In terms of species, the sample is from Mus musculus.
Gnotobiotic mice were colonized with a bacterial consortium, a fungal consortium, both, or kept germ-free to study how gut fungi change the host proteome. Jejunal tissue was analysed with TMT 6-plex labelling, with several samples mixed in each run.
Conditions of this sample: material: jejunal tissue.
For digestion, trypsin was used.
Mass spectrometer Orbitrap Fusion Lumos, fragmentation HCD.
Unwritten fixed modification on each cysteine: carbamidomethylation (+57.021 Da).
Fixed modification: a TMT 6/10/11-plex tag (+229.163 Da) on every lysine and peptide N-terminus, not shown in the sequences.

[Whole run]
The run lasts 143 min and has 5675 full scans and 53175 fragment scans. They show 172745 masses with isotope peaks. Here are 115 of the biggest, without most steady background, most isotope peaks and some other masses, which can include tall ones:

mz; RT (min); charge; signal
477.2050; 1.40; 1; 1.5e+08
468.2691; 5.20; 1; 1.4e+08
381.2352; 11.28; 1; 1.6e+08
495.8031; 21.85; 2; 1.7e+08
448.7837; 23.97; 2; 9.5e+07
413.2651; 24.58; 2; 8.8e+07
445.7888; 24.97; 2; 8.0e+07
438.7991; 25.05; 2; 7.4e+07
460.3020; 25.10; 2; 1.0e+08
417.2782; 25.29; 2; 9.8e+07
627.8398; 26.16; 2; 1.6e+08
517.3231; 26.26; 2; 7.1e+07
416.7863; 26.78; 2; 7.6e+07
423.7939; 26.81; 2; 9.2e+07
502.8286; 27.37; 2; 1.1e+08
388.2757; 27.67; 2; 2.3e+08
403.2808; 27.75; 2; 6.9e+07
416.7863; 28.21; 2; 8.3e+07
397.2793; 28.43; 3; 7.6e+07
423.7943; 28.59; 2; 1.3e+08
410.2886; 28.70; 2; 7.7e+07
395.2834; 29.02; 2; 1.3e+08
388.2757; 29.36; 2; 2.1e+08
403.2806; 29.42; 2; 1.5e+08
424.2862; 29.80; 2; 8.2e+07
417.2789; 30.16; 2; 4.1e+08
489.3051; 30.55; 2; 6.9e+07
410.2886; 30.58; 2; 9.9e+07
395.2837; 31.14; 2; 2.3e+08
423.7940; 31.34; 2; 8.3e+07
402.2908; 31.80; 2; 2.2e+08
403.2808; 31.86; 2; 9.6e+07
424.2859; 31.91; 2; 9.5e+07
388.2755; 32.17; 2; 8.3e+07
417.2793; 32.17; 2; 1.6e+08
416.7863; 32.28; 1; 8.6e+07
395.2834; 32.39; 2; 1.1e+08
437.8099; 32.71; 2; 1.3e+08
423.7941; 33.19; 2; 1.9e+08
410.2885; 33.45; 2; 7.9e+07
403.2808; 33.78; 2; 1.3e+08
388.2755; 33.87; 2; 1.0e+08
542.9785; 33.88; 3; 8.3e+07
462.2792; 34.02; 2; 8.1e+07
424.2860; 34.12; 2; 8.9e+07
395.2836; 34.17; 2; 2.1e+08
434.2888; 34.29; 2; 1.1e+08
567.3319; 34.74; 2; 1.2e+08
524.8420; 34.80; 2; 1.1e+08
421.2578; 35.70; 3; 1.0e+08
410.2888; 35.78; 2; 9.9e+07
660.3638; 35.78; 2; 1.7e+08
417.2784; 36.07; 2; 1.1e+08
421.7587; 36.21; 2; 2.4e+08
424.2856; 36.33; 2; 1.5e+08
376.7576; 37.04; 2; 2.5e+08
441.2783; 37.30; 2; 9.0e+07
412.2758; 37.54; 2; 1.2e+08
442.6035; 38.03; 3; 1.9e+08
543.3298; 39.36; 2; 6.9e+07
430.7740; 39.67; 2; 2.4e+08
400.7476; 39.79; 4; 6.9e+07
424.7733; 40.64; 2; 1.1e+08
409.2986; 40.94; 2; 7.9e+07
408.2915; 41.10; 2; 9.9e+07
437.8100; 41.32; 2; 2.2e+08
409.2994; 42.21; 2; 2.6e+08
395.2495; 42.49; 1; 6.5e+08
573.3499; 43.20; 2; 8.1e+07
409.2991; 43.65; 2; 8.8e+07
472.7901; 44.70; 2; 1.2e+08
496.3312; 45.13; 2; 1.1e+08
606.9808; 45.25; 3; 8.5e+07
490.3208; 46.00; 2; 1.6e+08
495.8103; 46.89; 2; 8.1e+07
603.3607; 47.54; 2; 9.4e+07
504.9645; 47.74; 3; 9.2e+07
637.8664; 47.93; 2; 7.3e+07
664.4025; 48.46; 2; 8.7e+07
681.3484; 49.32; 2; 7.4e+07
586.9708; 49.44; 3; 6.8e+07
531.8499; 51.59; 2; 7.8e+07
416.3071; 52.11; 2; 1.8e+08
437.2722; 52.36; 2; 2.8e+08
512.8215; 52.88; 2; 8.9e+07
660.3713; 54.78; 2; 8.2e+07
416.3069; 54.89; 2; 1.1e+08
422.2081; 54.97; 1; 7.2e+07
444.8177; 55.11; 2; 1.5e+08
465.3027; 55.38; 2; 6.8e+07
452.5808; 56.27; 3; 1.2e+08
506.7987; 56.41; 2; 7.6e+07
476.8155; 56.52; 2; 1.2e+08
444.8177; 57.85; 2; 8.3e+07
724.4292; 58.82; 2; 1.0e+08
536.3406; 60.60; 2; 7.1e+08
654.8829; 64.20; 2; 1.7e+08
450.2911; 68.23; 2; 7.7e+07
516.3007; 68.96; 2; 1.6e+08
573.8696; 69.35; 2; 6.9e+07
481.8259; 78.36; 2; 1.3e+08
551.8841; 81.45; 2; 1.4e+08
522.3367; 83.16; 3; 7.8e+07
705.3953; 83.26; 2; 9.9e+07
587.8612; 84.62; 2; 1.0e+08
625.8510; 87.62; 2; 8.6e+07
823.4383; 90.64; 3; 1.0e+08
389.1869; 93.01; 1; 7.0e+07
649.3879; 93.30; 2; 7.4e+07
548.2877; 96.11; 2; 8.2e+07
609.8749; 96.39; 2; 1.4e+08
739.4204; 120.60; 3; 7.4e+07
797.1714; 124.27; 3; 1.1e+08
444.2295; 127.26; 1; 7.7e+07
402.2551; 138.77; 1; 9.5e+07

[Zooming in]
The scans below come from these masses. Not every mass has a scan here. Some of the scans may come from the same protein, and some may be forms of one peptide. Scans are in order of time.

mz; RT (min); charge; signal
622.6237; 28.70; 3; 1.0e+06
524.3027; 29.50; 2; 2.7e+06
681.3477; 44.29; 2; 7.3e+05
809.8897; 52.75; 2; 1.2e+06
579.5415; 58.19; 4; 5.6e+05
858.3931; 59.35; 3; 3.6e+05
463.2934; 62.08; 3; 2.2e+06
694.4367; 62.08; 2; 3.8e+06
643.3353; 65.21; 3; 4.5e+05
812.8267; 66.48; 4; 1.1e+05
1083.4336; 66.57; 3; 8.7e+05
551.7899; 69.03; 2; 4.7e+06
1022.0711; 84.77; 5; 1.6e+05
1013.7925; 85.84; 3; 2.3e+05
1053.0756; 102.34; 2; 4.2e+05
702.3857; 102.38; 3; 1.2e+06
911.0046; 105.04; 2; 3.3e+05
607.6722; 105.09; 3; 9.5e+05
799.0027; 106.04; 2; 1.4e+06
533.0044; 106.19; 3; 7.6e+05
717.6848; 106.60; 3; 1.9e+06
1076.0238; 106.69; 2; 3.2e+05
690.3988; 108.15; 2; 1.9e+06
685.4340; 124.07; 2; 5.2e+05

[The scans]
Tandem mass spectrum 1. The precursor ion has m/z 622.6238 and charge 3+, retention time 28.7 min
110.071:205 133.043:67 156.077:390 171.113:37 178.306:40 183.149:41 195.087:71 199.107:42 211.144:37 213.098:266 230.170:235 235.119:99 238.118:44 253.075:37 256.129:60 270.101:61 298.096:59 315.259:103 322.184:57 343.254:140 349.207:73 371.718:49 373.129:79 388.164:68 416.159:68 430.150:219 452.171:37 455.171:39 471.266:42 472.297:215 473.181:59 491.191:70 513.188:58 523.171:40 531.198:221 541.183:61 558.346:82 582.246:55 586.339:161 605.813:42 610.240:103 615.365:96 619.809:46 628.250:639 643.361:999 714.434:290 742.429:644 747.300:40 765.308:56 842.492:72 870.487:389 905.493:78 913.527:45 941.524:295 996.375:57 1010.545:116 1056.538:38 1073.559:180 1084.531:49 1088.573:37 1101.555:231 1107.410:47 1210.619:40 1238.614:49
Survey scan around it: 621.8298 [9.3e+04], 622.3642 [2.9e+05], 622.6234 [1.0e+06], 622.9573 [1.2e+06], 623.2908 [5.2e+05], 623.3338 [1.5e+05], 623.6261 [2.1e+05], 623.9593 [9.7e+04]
Identified fragments: imm(H) = 110.071, imm(C(cam)) = 133.043, y1 = 156.077, int PT-CO = 171.113, y2-H2O = 195.087, int PT = 199.107, y2 = 213.098, tag ion = 230.170, int HP = 235.119, int PTG-H2O = 238.118, int PTG = 256.129, int CH-CO = 270.101, int CH = 298.096, a1 = 315.259, b1 = 343.254, y3 = 373.129, int PTGC = 416.159, y4 = 430.150, b2 = 472.297, int PTGCG = 473.181, y5-H2O = 513.188, y5 = 531.198, a3 = 558.346, b3 = 586.339, y6-H2O = 610.240, a4 = 615.365, b9^2 = 619.809, y6 = 628.250, b4 = 643.361, a5 = 714.434, b5 = 742.429, y7-H2O = 747.300, y7 = 765.308, a6 = 842.492, b6 = 870.487, a7 = 913.527, b7 = 941.524, y9 = 996.375, a8 = 1073.559, b8-NH3 = 1084.531, b8 = 1101.555, y10-NH3 = 1107.410, a9 = 1210.619, b9 = 1238.614
Assignment: IENGVQACHPTGCGH
Probability correct: 0.99
Other candidates: none close
Protein: Mucin-2 (Fcgbp, E9Q9C6)

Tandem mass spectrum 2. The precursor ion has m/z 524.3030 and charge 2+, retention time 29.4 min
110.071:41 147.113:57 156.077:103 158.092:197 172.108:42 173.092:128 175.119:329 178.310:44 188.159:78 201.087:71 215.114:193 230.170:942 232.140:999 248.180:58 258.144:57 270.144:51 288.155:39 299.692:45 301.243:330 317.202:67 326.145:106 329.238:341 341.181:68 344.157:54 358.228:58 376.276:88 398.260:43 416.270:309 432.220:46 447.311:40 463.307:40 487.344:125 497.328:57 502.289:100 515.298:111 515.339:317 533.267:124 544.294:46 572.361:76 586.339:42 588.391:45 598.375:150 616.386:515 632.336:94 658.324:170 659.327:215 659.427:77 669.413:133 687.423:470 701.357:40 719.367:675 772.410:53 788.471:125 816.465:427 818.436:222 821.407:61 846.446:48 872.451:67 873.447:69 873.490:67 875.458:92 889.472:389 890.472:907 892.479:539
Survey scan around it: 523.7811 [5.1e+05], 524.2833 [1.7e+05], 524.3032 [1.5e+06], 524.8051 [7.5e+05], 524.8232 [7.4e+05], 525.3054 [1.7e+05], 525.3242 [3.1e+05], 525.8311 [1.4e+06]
Identified fragments: y1-NH3 = 158.092, int TA = 173.092, y1 = 175.119, int AE = 201.087, y2-NH3 = 215.114, tag ion = 230.170, y2 = 232.140, int SVT-H2O = 270.144, int SVT = 288.155, a1 = 301.243, b1 = 329.238, y3-NH3 = 344.157, b2-H2O = 398.260, b2 = 416.270, y4 = 432.220, a3 = 487.344, b3-H2O = 497.328, precursor-H2O^2 = 515.298, b3 = 515.339, y5 = 533.267, a4 = 588.391, b4-H2O = 598.375, b4 = 616.386, y6 = 632.336, a5 = 659.427, b5-H2O = 669.413, b5 = 687.423, y7-H2O = 701.357, y7 = 719.367, a6 = 788.471, b6 = 816.465, b7 = 873.490
Assignment: VSVTAEGR
Probability correct: 0.99
Other candidates: none close
Protein: Mucin-2 (Fcgbp, E9Q9C6)

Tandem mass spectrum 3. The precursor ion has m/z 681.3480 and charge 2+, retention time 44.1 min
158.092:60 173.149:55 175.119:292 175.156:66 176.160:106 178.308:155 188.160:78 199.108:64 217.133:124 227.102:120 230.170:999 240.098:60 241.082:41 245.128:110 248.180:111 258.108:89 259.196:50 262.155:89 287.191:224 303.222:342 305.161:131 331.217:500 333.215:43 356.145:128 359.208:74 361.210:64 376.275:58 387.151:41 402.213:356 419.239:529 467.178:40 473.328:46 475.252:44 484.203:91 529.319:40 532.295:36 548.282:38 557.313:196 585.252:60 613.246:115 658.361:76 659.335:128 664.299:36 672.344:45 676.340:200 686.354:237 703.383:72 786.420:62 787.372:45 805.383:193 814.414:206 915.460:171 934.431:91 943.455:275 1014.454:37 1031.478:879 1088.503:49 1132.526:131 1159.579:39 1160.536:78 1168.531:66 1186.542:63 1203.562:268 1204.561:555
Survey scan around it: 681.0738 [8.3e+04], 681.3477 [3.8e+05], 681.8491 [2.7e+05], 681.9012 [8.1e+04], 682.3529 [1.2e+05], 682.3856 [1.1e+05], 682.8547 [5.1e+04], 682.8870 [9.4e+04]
Identified fragments: y1-NH3 = 158.092, y1 = 175.119, int PE-CO = 199.108, int PF-CO = 217.133, int PE = 227.102, tag ion = 230.170, int EQ-H2O = 240.098, int PF = 245.128, int EQ = 258.108, a1 = 303.222, y2-NH3 = 305.161, b1 = 331.217, int PEE = 356.145, int EEQ = 387.151, y3-NH3 = 402.213, y3 = 419.239, int PEEQ = 484.203, a3 = 529.319, y4 = 548.282, b3 = 557.313, int PEEQE = 613.246, a4 = 658.361, precursor-H2O^2 = 672.344, y5 = 676.340, b4 = 686.354, a5 = 786.420, y6-H2O = 787.372, y6 = 805.383, b5 = 814.414, a6 = 915.460, y7 = 934.431, b6 = 943.455, y8-NH3 = 1014.454, y8 = 1031.478
Assignment: TPEEQEPFR
Probability correct: 0.99
Other candidates: none close
Protein: Mucin-2 (Fcgbp, E9Q9C6)

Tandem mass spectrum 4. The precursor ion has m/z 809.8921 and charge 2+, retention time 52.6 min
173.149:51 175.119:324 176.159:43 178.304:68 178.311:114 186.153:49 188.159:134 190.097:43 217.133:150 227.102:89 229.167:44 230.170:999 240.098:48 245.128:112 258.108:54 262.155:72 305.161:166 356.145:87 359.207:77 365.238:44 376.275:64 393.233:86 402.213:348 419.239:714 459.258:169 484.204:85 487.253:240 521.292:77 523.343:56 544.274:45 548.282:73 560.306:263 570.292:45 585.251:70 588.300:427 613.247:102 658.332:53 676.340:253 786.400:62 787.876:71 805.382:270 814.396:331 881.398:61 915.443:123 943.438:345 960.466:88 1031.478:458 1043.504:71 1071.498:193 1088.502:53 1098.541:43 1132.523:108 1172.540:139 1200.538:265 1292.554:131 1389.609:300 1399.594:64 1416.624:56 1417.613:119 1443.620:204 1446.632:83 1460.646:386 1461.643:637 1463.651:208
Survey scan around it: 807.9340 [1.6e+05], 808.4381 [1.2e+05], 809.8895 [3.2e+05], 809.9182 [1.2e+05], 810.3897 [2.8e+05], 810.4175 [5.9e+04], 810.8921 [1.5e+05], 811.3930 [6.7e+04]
Against scan 3, the neutral mass is about 257.09 Da heavier. Recurring here: that scan's y1, y3, y4, y5, y6 and y8. Moved by the same mass: that scan's b1 to 588.300 (b3 here), b3 to 814.396 (b5 here), b4 to 943.438 (b6 here), b5 to 1071.498 (b7 here), b6 to 1200.538 (b8 here).
Identified fragments: y1 = 175.119, int PF-CO = 217.133, int PE = 227.102, tag ion = 230.170, int EQ-H2O = 240.098, int PF = 245.128, int EQ = 258.108, y2-NH3 = 305.161, int PEE = 356.145, y3-NH3 = 402.213, y3 = 419.239, a2 = 459.258, int PEEQ = 484.204, b2 = 487.253, y4 = 548.282, a3 = 560.306, b3-H2O = 570.292, b3 = 588.300, int PEEQE = 613.247, y5-H2O = 658.332, y5 = 676.340, a5 = 786.400, y6 = 805.382, b5 = 814.396, a6 = 915.443, b6 = 943.438, y8 = 1031.478, a7 = 1043.504, b7 = 1071.498, y9 = 1132.523, a8 = 1172.540, b8 = 1200.538, y10 = 1292.554
Assignment: PCTPEEQEPFR
Probability correct: 0.99
Other candidates: none close
Protein: Mucin-2 (Fcgbp, E9Q9C6)

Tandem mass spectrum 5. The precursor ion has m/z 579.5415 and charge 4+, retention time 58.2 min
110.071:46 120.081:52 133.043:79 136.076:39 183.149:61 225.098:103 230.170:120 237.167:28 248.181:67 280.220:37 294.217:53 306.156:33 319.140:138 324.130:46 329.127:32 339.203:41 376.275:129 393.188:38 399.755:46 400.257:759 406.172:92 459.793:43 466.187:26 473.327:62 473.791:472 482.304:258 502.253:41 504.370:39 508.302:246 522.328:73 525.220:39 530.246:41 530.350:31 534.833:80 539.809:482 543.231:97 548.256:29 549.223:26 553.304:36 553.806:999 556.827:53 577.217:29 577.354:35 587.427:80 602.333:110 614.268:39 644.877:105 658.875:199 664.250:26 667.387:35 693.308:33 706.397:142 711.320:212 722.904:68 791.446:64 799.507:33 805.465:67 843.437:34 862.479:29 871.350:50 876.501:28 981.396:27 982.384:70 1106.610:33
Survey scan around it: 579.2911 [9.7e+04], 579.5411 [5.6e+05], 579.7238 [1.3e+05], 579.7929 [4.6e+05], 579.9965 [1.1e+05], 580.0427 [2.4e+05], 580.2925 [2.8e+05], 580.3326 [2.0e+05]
Identified fragments: imm(H) = 110.071, imm(F) = 120.081, imm(C(cam)) = 133.043, imm(Y) = 136.076, int HS = 225.098, tag ion = 230.170, b1^2 = 294.217, int PAH = 306.156, y2 = 319.140, int CPA = 329.127, int PLQ = 339.203, int PAHS = 393.188, b3^2 = 400.257, y3 = 406.172, int CPAH = 466.187, b4^2 = 473.791, y4-H2O = 525.220, int PAHSH = 530.246, y4 = 543.231, b5^2 = 553.806, b1 = 587.427, b6^2 = 602.333, y5 = 614.268, b7^2 = 658.875, y6-H2O = 693.308, y6 = 711.320, b8^2 = 722.904, b3 = 799.507, y7 = 871.350, y8-H2O = 981.396, y8-NH3 = 982.384, b5 = 1106.610
Assignment: KPDFCPLQCPAHSHY
Probability correct: 0.99
Other candidates: none close
Protein: Mucin-2 (Fcgbp, E9Q9C6)

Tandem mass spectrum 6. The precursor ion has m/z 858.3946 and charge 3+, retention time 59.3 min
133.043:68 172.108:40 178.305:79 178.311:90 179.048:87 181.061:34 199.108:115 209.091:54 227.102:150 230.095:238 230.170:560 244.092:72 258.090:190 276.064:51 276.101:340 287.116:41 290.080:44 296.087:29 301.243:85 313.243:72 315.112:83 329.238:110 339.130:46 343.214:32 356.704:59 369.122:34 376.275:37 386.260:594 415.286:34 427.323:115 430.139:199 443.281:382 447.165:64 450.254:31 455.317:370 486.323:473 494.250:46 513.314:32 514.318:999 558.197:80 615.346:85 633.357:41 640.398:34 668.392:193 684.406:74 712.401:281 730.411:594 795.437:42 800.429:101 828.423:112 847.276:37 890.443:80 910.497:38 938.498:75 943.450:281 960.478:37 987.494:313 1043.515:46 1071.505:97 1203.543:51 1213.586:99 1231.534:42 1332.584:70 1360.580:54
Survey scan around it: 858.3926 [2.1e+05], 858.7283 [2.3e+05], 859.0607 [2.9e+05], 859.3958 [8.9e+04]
Identified fragments: imm(C(cam)) = 133.043, y1 = 179.048, int EP-CO = 199.108, int EP-H2O = 209.091, int EP = 227.102, tag ion = 230.170, int DQ = 244.092, y2-H2O = 258.090, int CD = 276.064, y2 = 276.101, int CE = 290.080, a1 = 301.243, int PGC = 315.112, b1 = 329.238, b2 = 386.260, a3 = 415.286, int PK-CO = 427.323, int PGCD = 430.139, b3 = 443.281, int PK = 455.317, a4 = 486.323, y6^2 = 494.250, b4 = 514.318, int PGCDQ = 558.197, y3-H2O = 615.346, y3 = 633.357, a6 = 640.398, b6 = 668.392, y4-H2O = 712.401, y4 = 730.411, a7 = 800.429, b7 = 828.423, y5 = 890.443, int PEPCPK = 938.498, b8 = 943.450, y6 = 987.494, a9 = 1043.515, b9 = 1071.505, a10 = 1203.543, y8 = 1213.586, b10 = 1231.534, a11 = 1332.584, b11 = 1360.580
Assignment: VGGAPGCDQCEPEPCPKPC
Probability correct: 0.99
Other candidates: none close
Protein: Mucin-2 (Fcgbp, E9Q9C6)

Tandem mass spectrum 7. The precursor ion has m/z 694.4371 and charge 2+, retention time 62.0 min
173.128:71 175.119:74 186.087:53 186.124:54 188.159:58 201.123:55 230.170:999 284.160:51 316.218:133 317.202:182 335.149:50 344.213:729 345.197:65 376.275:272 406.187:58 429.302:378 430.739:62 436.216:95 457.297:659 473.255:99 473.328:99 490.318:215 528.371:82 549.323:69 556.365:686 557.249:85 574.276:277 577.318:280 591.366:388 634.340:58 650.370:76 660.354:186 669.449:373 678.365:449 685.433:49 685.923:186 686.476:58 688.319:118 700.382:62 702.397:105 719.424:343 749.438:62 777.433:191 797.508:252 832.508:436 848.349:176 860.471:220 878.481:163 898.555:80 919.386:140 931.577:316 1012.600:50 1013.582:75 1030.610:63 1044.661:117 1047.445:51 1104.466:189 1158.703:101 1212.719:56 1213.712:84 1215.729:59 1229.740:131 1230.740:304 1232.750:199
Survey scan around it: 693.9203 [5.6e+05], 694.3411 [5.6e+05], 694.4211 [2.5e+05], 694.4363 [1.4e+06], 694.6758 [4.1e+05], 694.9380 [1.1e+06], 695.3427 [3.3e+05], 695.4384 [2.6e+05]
Identified fragments: tag ion = 230.170, a1 = 316.218, b1 = 344.213, y1 = 376.275, a2 = 429.302, b2 = 457.297, y2 = 490.318, a3 = 528.371, b3 = 556.365, y3 = 591.366, b4 = 669.449, precursor-H2O^2 = 685.433, precursor-NH3^2 = 685.923, y4-NH3 = 702.397, y4 = 719.424, b5 = 797.508, y5 = 832.508, b6 = 898.555, y6 = 931.577, b7 = 1012.600, y7 = 1044.661
Assignment: NIVLQTNK
Probability correct: 0.99
Other candidates: none close
Protein: Mucin-2 (Fcgbp, E9Q9C6)

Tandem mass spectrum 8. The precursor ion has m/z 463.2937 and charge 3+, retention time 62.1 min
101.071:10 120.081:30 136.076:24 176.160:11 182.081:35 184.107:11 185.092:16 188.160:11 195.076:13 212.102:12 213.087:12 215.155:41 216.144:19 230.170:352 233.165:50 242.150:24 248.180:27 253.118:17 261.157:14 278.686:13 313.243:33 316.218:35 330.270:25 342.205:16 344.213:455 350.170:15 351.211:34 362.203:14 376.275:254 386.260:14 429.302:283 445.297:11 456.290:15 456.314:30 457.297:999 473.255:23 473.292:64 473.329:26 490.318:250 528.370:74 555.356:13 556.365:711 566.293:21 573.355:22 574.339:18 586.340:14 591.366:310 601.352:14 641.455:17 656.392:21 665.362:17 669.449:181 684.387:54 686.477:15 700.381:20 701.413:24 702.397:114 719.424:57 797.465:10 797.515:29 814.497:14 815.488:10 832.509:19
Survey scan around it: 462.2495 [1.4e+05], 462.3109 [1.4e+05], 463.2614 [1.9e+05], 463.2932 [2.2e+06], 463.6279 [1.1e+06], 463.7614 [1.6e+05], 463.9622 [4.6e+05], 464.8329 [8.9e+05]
The same neutral mass as scan 7, at another charge and at about the same time. Shared peaks include that scan's b2, b3, b4, y1, y2, y3, y4 and y5.
Identified fragments: imm(Q) = 101.071, tag ion = 230.170, int LQ = 242.150, a1 = 316.218, b1 = 344.213, y4-H2O^2 = 351.211, y1 = 376.275, a2 = 429.302, b2 = 457.297, y2-NH3 = 473.292, y2 = 490.318, a3 = 528.370, b3 = 556.365, y3-H2O = 573.355, y3-NH3 = 574.339, y3 = 591.366, a4 = 641.455, b4 = 669.449, y4-H2O = 701.413, y4-NH3 = 702.397, y4 = 719.424, y5-H2O = 814.497, y5-NH3 = 815.488, y5 = 832.509
Assignment: NIVLQTNK
Probability correct: 0.99
Other candidates: none close
Protein: Mucin-2 (Fcgbp, E9Q9C6)

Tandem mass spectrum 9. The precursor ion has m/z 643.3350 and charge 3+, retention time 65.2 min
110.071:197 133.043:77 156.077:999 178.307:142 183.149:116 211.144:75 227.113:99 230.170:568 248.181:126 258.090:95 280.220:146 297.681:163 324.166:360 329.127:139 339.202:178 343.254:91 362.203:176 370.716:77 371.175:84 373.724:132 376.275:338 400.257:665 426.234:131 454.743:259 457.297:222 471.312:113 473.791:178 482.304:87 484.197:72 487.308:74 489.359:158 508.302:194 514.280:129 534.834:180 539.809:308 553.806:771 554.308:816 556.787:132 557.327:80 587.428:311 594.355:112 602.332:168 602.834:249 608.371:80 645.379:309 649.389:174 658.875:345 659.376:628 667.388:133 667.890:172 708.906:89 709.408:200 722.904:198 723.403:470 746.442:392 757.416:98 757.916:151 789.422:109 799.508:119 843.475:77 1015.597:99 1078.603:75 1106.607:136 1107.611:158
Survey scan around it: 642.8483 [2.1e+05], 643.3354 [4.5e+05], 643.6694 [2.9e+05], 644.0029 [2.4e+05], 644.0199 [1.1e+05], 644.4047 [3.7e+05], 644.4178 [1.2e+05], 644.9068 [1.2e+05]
Relative to scan 5, the neutral mass is about 387.15 Da lighter. The peaks in common include that scan's b3, b3^2, b4^2, b5, b5^2, b6^2, b7^2 and b8^2. Shifted by that mass: scan 5's y4 to 156.077 (y1 here), y5 to 227.113 (y2 here), y6 to 324.166 (y3 here), y7 to 484.197 (y4 here).
Identified fragments: imm(H) = 110.071, imm(C(cam)) = 133.043, y1 = 156.077, y2 = 227.113, tag ion = 230.170, y3 = 324.166, int CPA = 329.127, int PLQ = 339.202, int CPL = 371.175, b3^2 = 400.257, b4^2 = 473.791, y4 = 484.197, b5^2 = 553.806, b5^2 iso1 = 554.308, b1 = 587.428, b6^2 = 602.332, b6^2 iso1 = 602.834, b7^2 = 658.875, b8^2 = 722.904, b3 = 799.508, b5 = 1106.607, b5 iso1 = 1107.611
Assignment: KPDFCPLQCPAH
Probability correct: 0.99
Other candidates: none close
Protein: Mucin-2 (Fcgbp, E9Q9C6)

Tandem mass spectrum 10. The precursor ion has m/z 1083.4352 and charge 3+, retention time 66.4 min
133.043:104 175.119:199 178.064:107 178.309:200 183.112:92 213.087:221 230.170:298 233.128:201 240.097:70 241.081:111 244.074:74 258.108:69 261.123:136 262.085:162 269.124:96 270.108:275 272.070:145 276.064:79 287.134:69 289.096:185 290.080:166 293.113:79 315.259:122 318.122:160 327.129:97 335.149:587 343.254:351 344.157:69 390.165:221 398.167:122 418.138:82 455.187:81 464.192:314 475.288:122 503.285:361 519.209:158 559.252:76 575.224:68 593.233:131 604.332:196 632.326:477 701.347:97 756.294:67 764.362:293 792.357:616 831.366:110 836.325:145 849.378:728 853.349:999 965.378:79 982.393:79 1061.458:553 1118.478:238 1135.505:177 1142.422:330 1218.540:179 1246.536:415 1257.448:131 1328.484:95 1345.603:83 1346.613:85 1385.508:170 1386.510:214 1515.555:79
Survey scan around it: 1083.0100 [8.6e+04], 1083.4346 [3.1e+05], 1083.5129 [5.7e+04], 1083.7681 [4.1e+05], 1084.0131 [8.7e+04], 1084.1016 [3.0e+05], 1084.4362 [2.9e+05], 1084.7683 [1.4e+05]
Identified fragments: imm(C(cam)) = 133.043, y1 = 175.119, int PD = 213.087, tag ion = 230.170, int PY-CO = 233.128, int QE-H2O = 240.097, int TC-H2O = 244.074, int QE = 258.108, int PY = 261.123, int TC = 262.085, int GPD = 270.108, int CE-H2O = 272.070, int DC = 276.064, int CQ = 289.096, int CE = 290.080, int YE = 293.113, a1 = 315.259, y2-NH3 = 318.122, int GPDG = 327.129, y2 = 335.149, b1 = 343.254, int EPY = 390.165, int PDGQ = 398.167, int CQE = 418.138, y3 = 464.192, a2 = 475.288, b2 = 503.285, int EPYE = 519.209, y4-H2O = 575.224, y4 = 593.233, a3 = 604.332, b3 = 632.326, y5 = 756.294, a4 = 764.362, b4 = 792.357, b5-H2O = 831.366, y6-NH3 = 836.325, b5 = 849.378, y6 = 853.349, y7 = 982.393, b7 = 1061.458, b8 = 1118.478, y8 = 1142.422, a9 = 1218.540, b9 = 1246.536, y9 = 1257.448, y10 = 1328.484, b10 = 1345.603, b10 iso1 = 1346.613, y11 = 1385.508, y11 iso1 = 1386.510
Assignment: LCECGPDGQVTCQEGADCEPYEECR
Probability correct: 0.99
Other candidates: none close
Protein: Mucin-2 (Fcgbp, E9Q9C6)

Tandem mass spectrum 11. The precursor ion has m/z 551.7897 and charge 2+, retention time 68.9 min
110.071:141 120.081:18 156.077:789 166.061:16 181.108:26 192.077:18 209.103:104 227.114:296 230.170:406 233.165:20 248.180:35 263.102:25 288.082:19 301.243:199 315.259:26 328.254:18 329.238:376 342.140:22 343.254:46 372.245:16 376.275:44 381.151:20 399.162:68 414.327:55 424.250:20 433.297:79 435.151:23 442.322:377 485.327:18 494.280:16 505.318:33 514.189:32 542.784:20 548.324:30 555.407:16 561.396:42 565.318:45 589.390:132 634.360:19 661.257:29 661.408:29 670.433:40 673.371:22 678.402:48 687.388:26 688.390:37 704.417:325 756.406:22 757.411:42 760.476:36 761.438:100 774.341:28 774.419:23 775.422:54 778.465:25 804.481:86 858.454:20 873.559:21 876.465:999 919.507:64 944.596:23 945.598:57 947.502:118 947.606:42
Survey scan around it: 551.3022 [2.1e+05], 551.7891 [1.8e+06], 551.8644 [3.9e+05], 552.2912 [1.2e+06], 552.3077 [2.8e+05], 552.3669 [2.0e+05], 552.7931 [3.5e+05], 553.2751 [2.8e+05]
Identified fragments: imm(H) = 110.071, imm(F) = 120.081, y1 = 156.077, y2-H2O = 209.103, y2 = 227.114, tag ion = 230.170, int FD = 263.102, int DGD = 288.082, a1 = 301.243, b1 = 329.238, y3 = 342.140, y4-H2O = 381.151, y4 = 399.162, a2 = 414.327, int FDGD = 435.151, b2 = 442.322, y5 = 514.189, precursor-H2O^2 = 542.784, a3 = 561.396, b3 = 589.390, y6 = 661.257, b4 = 704.417, b5 = 761.438, y7 = 774.341, b6-H2O = 858.454, b6 = 876.465, a7 = 919.507, b7 = 947.502
Assignment: VLFDGDAH
Probability correct: 0.99
Other candidates: none close
Protein: Mucin-2 (Fcgbp, E9Q9C6)

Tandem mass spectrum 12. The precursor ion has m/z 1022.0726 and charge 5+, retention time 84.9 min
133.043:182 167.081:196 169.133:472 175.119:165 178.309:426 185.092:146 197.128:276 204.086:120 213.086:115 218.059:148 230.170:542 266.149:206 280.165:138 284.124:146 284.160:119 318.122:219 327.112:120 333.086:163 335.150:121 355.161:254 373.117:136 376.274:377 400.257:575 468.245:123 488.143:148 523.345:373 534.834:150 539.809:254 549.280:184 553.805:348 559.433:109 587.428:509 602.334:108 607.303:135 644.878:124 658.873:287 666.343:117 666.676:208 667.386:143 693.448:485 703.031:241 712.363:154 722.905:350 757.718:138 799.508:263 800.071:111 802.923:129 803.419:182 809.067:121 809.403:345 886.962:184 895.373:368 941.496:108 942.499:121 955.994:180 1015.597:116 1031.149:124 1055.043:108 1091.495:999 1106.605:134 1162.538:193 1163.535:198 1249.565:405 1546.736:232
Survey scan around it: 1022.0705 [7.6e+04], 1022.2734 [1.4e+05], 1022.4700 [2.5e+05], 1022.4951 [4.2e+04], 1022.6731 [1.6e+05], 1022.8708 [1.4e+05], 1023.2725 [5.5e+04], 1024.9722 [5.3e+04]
Against scan 5, the neutral mass is about 2791.19 Da heavier. The peaks in common include that scan's b1, b3, b3^2, b5, b5^2, b6^2, b7^2 and b8^2.
Identified fragments: imm(C(cam)) = 133.043, int PS-H2O = 167.081, int PV-CO = 169.133, y1 = 175.119, int PS = 185.092, int PV = 197.128, int PD = 213.086, int CG = 218.059, tag ion = 230.170, int PVS-H2O = 266.149, int PVS = 284.160, y2-NH3 = 318.122, int CGD = 333.086, y2 = 335.150, b3^2 = 400.257, y4 = 549.280, b5^2 = 553.805, a1 = 559.433, b1 = 587.428, b6^2 = 602.334, b7^2 = 658.873, b13^3 = 666.343, b13^3 iso1 = 666.676, b8^2 = 722.905, b3 = 799.508, b9^2 = 802.923, b9^2 iso1 = 803.419, b16^3 = 809.067, b16^3 iso1 = 809.403, b11^2 = 886.962, y7 = 895.373, y9 = 1091.495, b5 = 1106.605, y10 = 1162.538, y10 iso1 = 1163.535, y11 = 1249.565, y14 = 1546.736
Assignment: KPDFCPLQCPAHSHYQLCGDSCPVSCPSLSAPVGCETICR
Probability correct: 0.90
Other candidates: none close
Protein: Mucin-2 (Fcgbp, E9Q9C6)

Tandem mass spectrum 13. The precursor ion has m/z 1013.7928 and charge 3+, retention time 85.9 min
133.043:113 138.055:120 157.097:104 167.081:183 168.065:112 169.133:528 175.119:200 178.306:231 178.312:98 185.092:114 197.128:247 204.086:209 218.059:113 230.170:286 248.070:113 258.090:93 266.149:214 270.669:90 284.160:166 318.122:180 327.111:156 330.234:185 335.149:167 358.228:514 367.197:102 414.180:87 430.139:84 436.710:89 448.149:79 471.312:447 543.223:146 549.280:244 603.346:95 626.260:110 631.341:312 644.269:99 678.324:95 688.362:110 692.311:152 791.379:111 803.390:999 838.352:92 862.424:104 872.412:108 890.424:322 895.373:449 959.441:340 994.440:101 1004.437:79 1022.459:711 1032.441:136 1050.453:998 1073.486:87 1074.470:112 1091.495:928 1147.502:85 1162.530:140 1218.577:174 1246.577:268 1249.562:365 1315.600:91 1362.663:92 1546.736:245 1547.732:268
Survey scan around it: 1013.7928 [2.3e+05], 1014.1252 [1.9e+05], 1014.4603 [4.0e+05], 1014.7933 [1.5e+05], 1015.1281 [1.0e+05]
Against scan 12, the neutral mass is about 2066.97 Da lighter. Shared peaks include scan 12's y1, y2, y4, y7, y9, y10, y11 and y14.
Identified fragments: imm(C(cam)) = 133.043, int VG = 157.097, int PS-H2O = 167.081, int PV-CO = 169.133, y1 = 175.119, int PS = 185.092, int PV = 197.128, int CG = 218.059, tag ion = 230.170, int SC = 248.070, int CP = 258.090, int PVS-H2O = 266.149, int PVS = 284.160, y2-NH3 = 318.122, a1 = 330.234, y2 = 335.149, b1 = 358.228, int PVGC = 414.180, int GCET = 448.149, b2 = 471.312, int PVGCE = 543.223, y4 = 549.280, a3 = 603.346, b3 = 631.341, int PVGCET = 644.269, y5 = 678.324, b4 = 688.362, b5 = 803.390, y6 = 838.352, a6 = 862.424, b6-H2O = 872.412, b6 = 890.424, y7 = 895.373, y8 = 994.440, a7 = 1022.459, b7-H2O = 1032.441, b7 = 1050.453, y9-H2O = 1073.486, y9-NH3 = 1074.470, y9 = 1091.495, b8 = 1147.502, y10 = 1162.530, a9 = 1218.577, b9 = 1246.577, y11 = 1249.562, b10-H2O = 1315.600, y14 = 1546.736, y14 iso1 = 1547.732
Assignment: QLCGDSCPVSCPSLSAPVGCETICR
Probability correct: 0.99
Other candidates: none close
Protein: Mucin-2 (Fcgbp, E9Q9C6)

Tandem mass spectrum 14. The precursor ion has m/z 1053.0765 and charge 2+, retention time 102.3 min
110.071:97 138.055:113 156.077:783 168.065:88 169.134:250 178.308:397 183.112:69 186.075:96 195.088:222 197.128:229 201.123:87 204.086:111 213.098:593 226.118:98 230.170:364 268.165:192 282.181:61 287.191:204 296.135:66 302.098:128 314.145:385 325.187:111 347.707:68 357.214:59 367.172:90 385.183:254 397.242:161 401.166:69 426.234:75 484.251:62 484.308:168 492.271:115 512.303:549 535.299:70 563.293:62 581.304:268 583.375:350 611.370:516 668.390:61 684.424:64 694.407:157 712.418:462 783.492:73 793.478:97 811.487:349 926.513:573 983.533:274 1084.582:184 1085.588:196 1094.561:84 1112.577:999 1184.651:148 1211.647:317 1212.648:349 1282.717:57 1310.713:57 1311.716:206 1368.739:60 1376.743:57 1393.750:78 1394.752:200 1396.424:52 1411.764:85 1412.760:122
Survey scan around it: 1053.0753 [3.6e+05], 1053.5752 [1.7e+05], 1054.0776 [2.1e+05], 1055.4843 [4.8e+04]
Identified fragments: imm(H) = 110.071, y1 = 156.077, int PV-CO = 169.134, int VT-H2O = 183.112, y2-H2O = 195.088, int PV = 197.128, int VT = 201.123, y2 = 213.098, int PQ = 226.118, tag ion = 230.170, int PVA = 268.165, b1 = 287.191, y3-H2O = 296.135, int DGE = 302.098, y3 = 314.145, int PQV = 325.187, y4-H2O = 367.172, y4 = 385.183, int VDGE = 401.166, int PQVT = 426.234, y5 = 484.251, a3 = 484.308, b3 = 512.303, y6-H2O = 563.293, y6 = 581.304, a4 = 583.375, b4 = 611.370, a5 = 684.424, b5-H2O = 694.407, b5 = 712.418, a6 = 783.492, b6-H2O = 793.478, b6 = 811.487, b7 = 926.513, b8 = 983.533, a9 = 1084.582, a9 iso1 = 1085.588, b9-H2O = 1094.561, b9 = 1112.577, b10 = 1211.647, b10 iso1 = 1212.648, a11 = 1282.717, b11 = 1310.713, b12 = 1411.764, b12 iso1 = 1412.760
Assignment: GPQVTVDGEVVTLPVATGH
Probability correct: 0.99
Other candidates: none close
Protein: Mucin-2 (Fcgbp, E9Q9C6)

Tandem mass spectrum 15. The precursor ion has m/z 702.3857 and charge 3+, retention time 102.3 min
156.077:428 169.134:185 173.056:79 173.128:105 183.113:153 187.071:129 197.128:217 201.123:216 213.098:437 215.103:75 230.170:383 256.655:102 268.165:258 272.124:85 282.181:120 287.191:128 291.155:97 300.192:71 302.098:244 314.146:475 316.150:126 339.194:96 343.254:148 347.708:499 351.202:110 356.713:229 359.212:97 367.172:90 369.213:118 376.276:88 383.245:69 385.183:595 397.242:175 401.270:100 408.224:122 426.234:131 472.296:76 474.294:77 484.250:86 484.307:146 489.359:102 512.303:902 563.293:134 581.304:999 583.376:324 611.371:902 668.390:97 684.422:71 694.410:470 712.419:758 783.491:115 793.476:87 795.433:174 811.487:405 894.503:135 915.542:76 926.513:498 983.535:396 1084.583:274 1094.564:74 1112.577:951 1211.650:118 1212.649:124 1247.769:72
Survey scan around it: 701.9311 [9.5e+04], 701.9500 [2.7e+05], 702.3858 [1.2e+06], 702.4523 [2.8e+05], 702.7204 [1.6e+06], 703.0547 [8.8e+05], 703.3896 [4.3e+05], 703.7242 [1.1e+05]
Same neutral mass as scan 14, in a different charge state and at about the same time. The peaks in common include scan 14's b9, b10, y1, y2, y3, y4, y5 and y6.
Identified fragments: y1 = 156.077, int PV-CO = 169.134, int DG = 173.056, int VT-CO = 173.128, int VT-H2O = 183.113, int GE = 187.071, int PV = 197.128, int VT = 201.123, y2 = 213.098, int VD = 215.103, tag ion = 230.170, int PVA = 268.165, int VDG = 272.124, int VTV-H2O = 282.181, b1 = 287.191, y6^2 = 291.155, int VTV = 300.192, int DGE = 302.098, y3 = 314.146, int TVD = 316.150, y4-H2O = 367.172, int PVAT = 369.213, y4 = 385.183, int PQVT = 426.234, y5 = 484.250, a3 = 484.307, b3 = 512.303, y6-H2O = 563.293, y6 = 581.304, a4 = 583.376, b4 = 611.371, a5 = 684.422, b5-H2O = 694.410, b5 = 712.419, a6 = 783.491, b6-H2O = 793.476, y8 = 795.433, b6 = 811.487, y9 = 894.503, b7 = 926.513, b8 = 983.535, a9 = 1084.583, b9-H2O = 1094.564, b9 = 1112.577, b10 = 1211.650, b10 iso1 = 1212.649
Assignment: GPQVTVDGEVVTLPVATGH
Probability correct: 0.99
Other candidates: none close
Protein: Mucin-2 (Fcgbp, E9Q9C6)

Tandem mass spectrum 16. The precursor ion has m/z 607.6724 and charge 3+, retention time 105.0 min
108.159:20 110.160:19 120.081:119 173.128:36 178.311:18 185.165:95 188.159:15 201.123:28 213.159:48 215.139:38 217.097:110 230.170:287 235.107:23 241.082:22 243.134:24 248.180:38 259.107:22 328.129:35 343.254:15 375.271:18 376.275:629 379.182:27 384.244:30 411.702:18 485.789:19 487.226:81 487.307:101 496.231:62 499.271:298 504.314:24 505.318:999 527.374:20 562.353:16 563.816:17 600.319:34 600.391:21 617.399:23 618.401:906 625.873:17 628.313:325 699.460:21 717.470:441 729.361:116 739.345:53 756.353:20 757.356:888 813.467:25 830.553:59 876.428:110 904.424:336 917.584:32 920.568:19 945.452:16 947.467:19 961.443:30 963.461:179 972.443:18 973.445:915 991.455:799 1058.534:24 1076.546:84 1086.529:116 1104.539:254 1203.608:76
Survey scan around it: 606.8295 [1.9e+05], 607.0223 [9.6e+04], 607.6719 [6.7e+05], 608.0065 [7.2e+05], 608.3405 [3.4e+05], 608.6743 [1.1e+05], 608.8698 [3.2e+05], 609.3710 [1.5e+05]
Identified fragments: imm(F) = 120.081, int SI-CO = 173.128, int IV-CO = 185.165, int SI = 201.123, int IV = 213.159, int LE-CO = 215.139, int FS-H2O = 217.097, tag ion = 230.170, int FS = 235.107, int LE = 243.134, y1 = 376.275, b2 = 384.244, y2-H2O = 487.307, b3 = 499.271, y2 = 505.318, a4 = 600.319, y3-H2O = 600.391, y3 = 618.401, b4 = 628.313, y4-H2O = 699.460, y4 = 717.470, a5 = 729.361, b5-H2O = 739.345, b5 = 757.356, y5 = 830.553, a6 = 876.428, b6 = 904.424, y6 = 917.584, a7 = 963.461, b7-H2O = 973.445, b7 = 991.455, a8 = 1076.546, b8-H2O = 1086.529, b8 = 1104.539, b9 = 1203.608
Assignment: PGDEEFSIVLEK
Probability correct: 0.99
Other candidates: none close
Protein: Mucin-2 (Fcgbp, E9Q9C6)

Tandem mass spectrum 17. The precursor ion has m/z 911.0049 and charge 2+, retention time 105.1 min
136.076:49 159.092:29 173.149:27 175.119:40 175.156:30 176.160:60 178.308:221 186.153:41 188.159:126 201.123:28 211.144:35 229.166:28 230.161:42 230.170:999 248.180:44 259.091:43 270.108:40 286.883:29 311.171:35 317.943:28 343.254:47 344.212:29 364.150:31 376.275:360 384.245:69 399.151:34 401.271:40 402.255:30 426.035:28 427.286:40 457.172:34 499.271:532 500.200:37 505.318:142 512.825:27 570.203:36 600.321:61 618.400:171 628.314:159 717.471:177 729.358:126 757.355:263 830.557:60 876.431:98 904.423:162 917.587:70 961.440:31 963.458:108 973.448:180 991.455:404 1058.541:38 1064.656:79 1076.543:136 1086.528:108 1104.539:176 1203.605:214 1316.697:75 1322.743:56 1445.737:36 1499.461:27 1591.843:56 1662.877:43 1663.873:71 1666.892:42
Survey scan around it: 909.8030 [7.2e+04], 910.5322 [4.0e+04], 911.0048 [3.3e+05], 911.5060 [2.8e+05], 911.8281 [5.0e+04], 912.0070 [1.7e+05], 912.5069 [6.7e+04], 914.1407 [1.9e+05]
Same neutral mass as scan 16, at another charge and at about the same time. Shared peaks include that scan's b8, b9, y1, y2, y3, y4, y5 and y6.
Identified fragments: int SI = 201.123, tag ion = 230.170, int EE = 259.091, int EFS = 364.150, y1 = 376.275, b2 = 384.245, b3 = 499.271, y2 = 505.318, a4 = 600.321, y3 = 618.400, b4 = 628.314, y4 = 717.471, a5 = 729.358, b5 = 757.355, y5 = 830.557, a6 = 876.431, b6 = 904.423, y6 = 917.587, a7 = 963.458, b7-H2O = 973.448, b7 = 991.455, y7 = 1064.656, a8 = 1076.543, b8-H2O = 1086.528, b8 = 1104.539, b9 = 1203.605, b10 = 1316.697, y9 = 1322.743, b11 = 1445.737
Assignment: PGDEEFSIVLEK
Probability correct: 0.99
Other candidates: none close
Protein: Mucin-2 (Fcgbp, E9Q9C6)

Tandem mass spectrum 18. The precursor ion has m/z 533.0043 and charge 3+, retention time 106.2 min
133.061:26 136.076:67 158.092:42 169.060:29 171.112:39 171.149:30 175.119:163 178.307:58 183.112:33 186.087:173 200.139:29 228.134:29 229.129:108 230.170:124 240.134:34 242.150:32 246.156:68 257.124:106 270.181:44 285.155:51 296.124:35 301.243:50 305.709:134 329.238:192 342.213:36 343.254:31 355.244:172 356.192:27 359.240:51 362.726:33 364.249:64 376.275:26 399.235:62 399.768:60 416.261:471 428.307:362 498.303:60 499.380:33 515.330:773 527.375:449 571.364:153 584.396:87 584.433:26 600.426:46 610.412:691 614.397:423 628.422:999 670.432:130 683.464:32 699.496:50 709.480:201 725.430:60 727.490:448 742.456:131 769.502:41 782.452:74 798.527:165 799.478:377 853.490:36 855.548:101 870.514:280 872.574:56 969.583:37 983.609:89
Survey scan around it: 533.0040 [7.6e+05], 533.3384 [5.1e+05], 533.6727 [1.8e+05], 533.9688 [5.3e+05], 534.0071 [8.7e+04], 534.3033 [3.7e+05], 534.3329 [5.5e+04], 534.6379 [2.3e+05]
Identified fragments: y1-NH3 = 158.092, int VA = 171.112, y1 = 175.119, int GQ = 186.087, int QV-CO = 200.139, int QV = 228.134, y2-NH3 = 229.129, tag ion = 230.170, int GLA = 242.150, y2 = 246.156, int AGQ = 257.124, int VGL = 270.181, int GQV = 285.155, a1 = 301.243, b1 = 329.238, y3-NH3 = 342.213, int VAGQ = 356.192, y3 = 359.240, y4-NH3 = 399.235, y4 = 416.261, b2 = 428.307, y5-NH3 = 498.303, a3 = 499.380, y5 = 515.330, b3 = 527.375, a4 = 600.426, b4-H2O = 610.412, y6 = 614.397, b4 = 628.422, a5 = 699.496, b5-H2O = 709.480, y7-NH3 = 725.430, b5 = 727.490, y7 = 742.456, y8-NH3 = 782.452, b6 = 798.527, y8 = 799.478, y9-NH3 = 853.490, b7 = 855.548, y9 = 870.514, y10 = 969.583, b8 = 983.609
Assignment: VVVTVAGQVVGLAR
Probability correct: 0.99
Other candidates: none close
Protein: Mucin-2 (Fcgbp, E9Q9C6)

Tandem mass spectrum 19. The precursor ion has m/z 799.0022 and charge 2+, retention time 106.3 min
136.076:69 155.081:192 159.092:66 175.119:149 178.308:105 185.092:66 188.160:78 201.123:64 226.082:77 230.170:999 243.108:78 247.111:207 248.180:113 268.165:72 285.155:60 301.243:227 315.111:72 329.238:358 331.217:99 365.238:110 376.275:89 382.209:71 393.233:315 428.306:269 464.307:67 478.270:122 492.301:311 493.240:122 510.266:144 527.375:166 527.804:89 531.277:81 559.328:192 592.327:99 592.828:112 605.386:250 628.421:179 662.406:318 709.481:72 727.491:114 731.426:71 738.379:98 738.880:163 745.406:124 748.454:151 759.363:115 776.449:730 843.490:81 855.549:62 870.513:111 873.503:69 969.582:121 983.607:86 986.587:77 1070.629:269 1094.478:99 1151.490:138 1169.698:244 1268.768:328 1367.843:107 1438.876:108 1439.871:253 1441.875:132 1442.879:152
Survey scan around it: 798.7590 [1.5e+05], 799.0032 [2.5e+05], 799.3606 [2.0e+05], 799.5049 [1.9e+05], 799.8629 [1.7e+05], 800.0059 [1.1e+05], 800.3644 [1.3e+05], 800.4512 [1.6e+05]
Same neutral mass as scan 18, in a different charge state and at about the same time. Recurring here: that scan's b3, b4, b5, b7, b8, y1, y9 and y10.
Identified fragments: y1 = 175.119, tag ion = 230.170, int GQV = 285.155, a1 = 301.243, b1 = 329.238, b2 = 428.306, b3 = 527.375, b4 = 628.421, b5-H2O = 709.481, b5 = 727.491, b7 = 855.549, y9 = 870.513, y10 = 969.582, b8 = 983.607, y11 = 1070.629, y12 = 1169.698, y13 = 1268.768
Assignment: VVVTVAGQVVGLAR
Probability correct: 0.99
Other candidates: none close
Protein: Mucin-2 (Fcgbp, E9Q9C6)

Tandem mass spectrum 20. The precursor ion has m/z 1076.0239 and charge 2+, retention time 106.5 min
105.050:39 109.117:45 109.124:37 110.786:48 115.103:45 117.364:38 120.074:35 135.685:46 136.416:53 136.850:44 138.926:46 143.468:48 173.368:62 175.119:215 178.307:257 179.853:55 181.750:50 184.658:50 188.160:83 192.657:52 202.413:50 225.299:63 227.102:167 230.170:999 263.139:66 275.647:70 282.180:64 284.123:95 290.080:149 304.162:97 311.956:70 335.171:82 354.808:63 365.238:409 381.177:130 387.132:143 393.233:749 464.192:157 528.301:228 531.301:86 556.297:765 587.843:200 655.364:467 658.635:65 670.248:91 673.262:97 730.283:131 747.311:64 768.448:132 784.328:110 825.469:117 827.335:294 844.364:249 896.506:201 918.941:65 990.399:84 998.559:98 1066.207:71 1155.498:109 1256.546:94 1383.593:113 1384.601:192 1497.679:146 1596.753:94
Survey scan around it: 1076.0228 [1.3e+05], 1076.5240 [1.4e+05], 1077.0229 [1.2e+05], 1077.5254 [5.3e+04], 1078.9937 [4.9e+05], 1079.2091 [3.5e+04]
Identified fragments: y1 = 175.119, int PE = 227.102, tag ion = 230.170, int YV = 263.139, int GPE = 284.123, int EC = 290.080, y2 = 304.162, a1 = 365.238, int PGPE = 381.177, int PEC = 387.132, b1 = 393.233, y3 = 464.192, a2 = 528.301, b2 = 556.297, b3 = 655.364, int PGPECE = 670.248, y5-NH3 = 673.262, y6-NH3 = 730.283, y6 = 747.311, b4 = 768.448, b5 = 825.469, y7-NH3 = 827.335, y7 = 844.364, b6 = 896.506, y8-NH3 = 990.399, y12 = 1383.593
Assignment: YYVLGATFYPGPECER
Probability correct: 0.99
Other candidates: none close
Protein: Mucin-2 (Fcgbp, E9Q9C6)

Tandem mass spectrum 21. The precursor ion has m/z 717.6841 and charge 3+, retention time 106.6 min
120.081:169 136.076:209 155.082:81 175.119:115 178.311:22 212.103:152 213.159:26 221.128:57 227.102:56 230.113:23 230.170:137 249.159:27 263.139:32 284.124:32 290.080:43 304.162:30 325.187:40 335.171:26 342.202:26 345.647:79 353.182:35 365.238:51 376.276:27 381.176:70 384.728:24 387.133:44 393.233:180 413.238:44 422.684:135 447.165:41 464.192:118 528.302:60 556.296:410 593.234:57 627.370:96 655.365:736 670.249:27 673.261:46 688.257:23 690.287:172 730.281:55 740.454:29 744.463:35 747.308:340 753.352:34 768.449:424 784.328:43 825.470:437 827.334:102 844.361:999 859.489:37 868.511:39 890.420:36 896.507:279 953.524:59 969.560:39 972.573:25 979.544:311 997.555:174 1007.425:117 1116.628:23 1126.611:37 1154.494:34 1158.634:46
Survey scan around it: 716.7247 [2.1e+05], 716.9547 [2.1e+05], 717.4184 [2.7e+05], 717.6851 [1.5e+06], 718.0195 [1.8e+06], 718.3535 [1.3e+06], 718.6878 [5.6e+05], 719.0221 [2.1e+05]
The same neutral mass as scan 20, in a different charge state and at about the same time. Recurring here: scan 20's b4, b5, b6, y1, y2, y3, y6 and y7.
Identified fragments: imm(F) = 120.081, imm(Y) = 136.076, int PG = 155.082, y1 = 175.119, int GAT-H2O = 212.103, int VL = 213.159, int PE = 227.102, int GAT = 230.113, tag ion = 230.170, int YV = 263.139, int GPE = 284.124, int EC = 290.080, y2 = 304.162, y5^2 = 345.647, a1 = 365.238, int PGPE = 381.176, int PEC = 387.133, b1 = 393.233, y7^2 = 422.684, y3-NH3 = 447.165, y3 = 464.192, a2 = 528.302, b2 = 556.296, y4 = 593.234, a3 = 627.370, b3 = 655.365, int PGPECE = 670.249, y5-NH3 = 673.261, y5 = 690.287, y6-NH3 = 730.281, a4 = 740.454, y6 = 747.308, b4 = 768.449, b5 = 825.470, y7-NH3 = 827.334, y7 = 844.361, a6 = 868.511, b6 = 896.507, a7 = 969.560, b7-H2O = 979.544, b7 = 997.555, y8 = 1007.425, b8-H2O = 1126.611, y9 = 1154.494
Assignment: YYVLGATFYPGPECER
Probability correct: 0.99
Other candidates: none close
Protein: Mucin-2 (Fcgbp, E9Q9C6)

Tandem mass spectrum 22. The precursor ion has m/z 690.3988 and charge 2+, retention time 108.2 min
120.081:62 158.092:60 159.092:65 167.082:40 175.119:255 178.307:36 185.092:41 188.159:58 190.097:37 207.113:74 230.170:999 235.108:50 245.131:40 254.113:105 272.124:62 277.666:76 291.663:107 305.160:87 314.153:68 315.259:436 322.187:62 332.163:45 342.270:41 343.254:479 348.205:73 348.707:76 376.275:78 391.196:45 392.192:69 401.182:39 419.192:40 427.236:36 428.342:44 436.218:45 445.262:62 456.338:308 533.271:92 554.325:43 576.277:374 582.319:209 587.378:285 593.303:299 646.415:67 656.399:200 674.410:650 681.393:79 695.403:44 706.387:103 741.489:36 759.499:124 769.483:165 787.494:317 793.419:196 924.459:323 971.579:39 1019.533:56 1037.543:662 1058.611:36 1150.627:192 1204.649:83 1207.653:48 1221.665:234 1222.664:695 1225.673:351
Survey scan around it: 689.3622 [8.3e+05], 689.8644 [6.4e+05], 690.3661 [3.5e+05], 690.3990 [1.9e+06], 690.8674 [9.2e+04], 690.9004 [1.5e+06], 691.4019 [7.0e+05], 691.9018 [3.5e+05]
Identified fragments: imm(F) = 120.081, y1-NH3 = 158.092, int PS-H2O = 167.082, y1 = 175.119, int PS = 185.092, int SF-CO = 207.113, tag ion = 230.170, int SF = 235.108, int LM = 245.131, int PSS-H2O = 254.113, int PSS = 272.124, y2-NH3 = 305.160, int LMS-H2O = 314.153, a1 = 315.259, y2 = 322.187, int LMS = 332.163, b1 = 343.254, y3-NH3 = 392.192, int PSSF = 419.192, a2 = 428.342, b2 = 456.338, y5-NH3 = 576.277, b3 = 587.378, y5 = 593.303, a4 = 646.415, b4-H2O = 656.399, b4 = 674.410, precursor-H2O^2 = 681.393, y6 = 706.387, a5 = 759.499, b5-H2O = 769.483, b5 = 787.494, y7 = 793.419, y8 = 924.459, b7 = 971.579, y9-H2O = 1019.533, y9 = 1037.543, b8 = 1058.611
Assignment: ILMSIPSSFR
Probability correct: 0.99
Other candidates: none close
Protein: Mucin-2 (Fcgbp, E9Q9C6)

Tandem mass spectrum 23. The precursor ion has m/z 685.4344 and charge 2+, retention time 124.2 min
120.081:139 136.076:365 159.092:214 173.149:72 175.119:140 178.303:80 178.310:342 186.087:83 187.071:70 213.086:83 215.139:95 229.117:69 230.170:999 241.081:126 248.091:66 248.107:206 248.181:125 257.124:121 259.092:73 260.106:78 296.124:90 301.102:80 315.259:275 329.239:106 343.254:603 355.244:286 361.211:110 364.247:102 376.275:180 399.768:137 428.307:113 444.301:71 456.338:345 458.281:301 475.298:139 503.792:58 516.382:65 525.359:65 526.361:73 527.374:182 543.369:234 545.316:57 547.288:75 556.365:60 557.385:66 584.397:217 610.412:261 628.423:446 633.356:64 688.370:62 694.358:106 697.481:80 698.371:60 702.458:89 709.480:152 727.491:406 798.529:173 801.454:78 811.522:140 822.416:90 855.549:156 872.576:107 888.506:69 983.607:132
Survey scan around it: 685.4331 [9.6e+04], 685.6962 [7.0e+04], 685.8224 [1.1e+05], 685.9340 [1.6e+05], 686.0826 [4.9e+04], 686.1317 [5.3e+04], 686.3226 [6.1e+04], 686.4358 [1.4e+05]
Against scan 19, this peptide measures about 227.14 Da lighter. Recurring here: that scan's b1, b2, b3, b4, b5, b7 and b8.
Identified fragments: tag ion = 230.170, int AGQ = 257.124, b1 = 329.239, b2 = 428.307, b3 = 527.374, b4-H2O = 610.412, b4 = 628.423, b5-H2O = 709.480, b5 = 727.491, b6 = 798.529, b7 = 855.549, b8 = 983.607
Assignment: VVVTVAGQVVGL
Probability correct: 0.99
Other candidates: none close
Protein: Mucin-2 (Fcgbp, E9Q9C6)

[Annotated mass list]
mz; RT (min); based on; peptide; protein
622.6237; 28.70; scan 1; IENGVQACHPTGCGH; Fcgbp
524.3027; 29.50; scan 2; VSVTAEGR; Fcgbp
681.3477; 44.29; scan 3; TPEEQEPFR; Fcgbp
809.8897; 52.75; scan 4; PCTPEEQEPFR; Fcgbp
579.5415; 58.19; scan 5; KPDFCPLQCPAHSHY; Fcgbp
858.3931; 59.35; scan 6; VGGAPGCDQCEPEPCPKPC; Fcgbp
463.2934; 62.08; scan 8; NIVLQTNK; Fcgbp
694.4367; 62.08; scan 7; NIVLQTNK; Fcgbp
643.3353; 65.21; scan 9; KPDFCPLQCPAH; Fcgbp
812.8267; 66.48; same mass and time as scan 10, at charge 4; LCECGPDGQVTCQEGADCEPYEECR; Fcgbp
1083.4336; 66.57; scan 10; LCECGPDGQVTCQEGADCEPYEECR; Fcgbp
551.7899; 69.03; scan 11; VLFDGDAH; Fcgbp
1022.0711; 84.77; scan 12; KPDFCPLQCPAHSHYQLCGDSCPVSCPSLSAPVGCETICR; Fcgbp
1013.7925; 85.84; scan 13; QLCGDSCPVSCPSLSAPVGCETICR; Fcgbp
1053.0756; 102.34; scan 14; GPQVTVDGEVVTLPVATGH; Fcgbp
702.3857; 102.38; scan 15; GPQVTVDGEVVTLPVATGH; Fcgbp
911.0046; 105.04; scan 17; PGDEEFSIVLEK; Fcgbp
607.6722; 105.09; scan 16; PGDEEFSIVLEK; Fcgbp
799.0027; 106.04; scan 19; VVVTVAGQVVGLAR; Fcgbp
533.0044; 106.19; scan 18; VVVTVAGQVVGLAR; Fcgbp
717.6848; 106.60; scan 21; YYVLGATFYPGPECER; Fcgbp
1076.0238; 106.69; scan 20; YYVLGATFYPGPECER; Fcgbp
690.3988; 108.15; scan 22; ILMSIPSSFR; Fcgbp
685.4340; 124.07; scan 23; VVVTVAGQVVGL; Fcgbp

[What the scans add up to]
- Scans 1, 2, 3, 4, 5, 6, 7, 8, 9, 10, 11, 12, 13, 14, 15, 16, 17, 18, 19, 20, 21, 22 and 23: 18 peptides of Mucin-2 (Fcgbp, E9Q9C6). These scans cover residues 1814-1841, 1909-1948, 1978-2033, 2068-2079, 2088-2136 and 2140-2157 of its 2583 residues.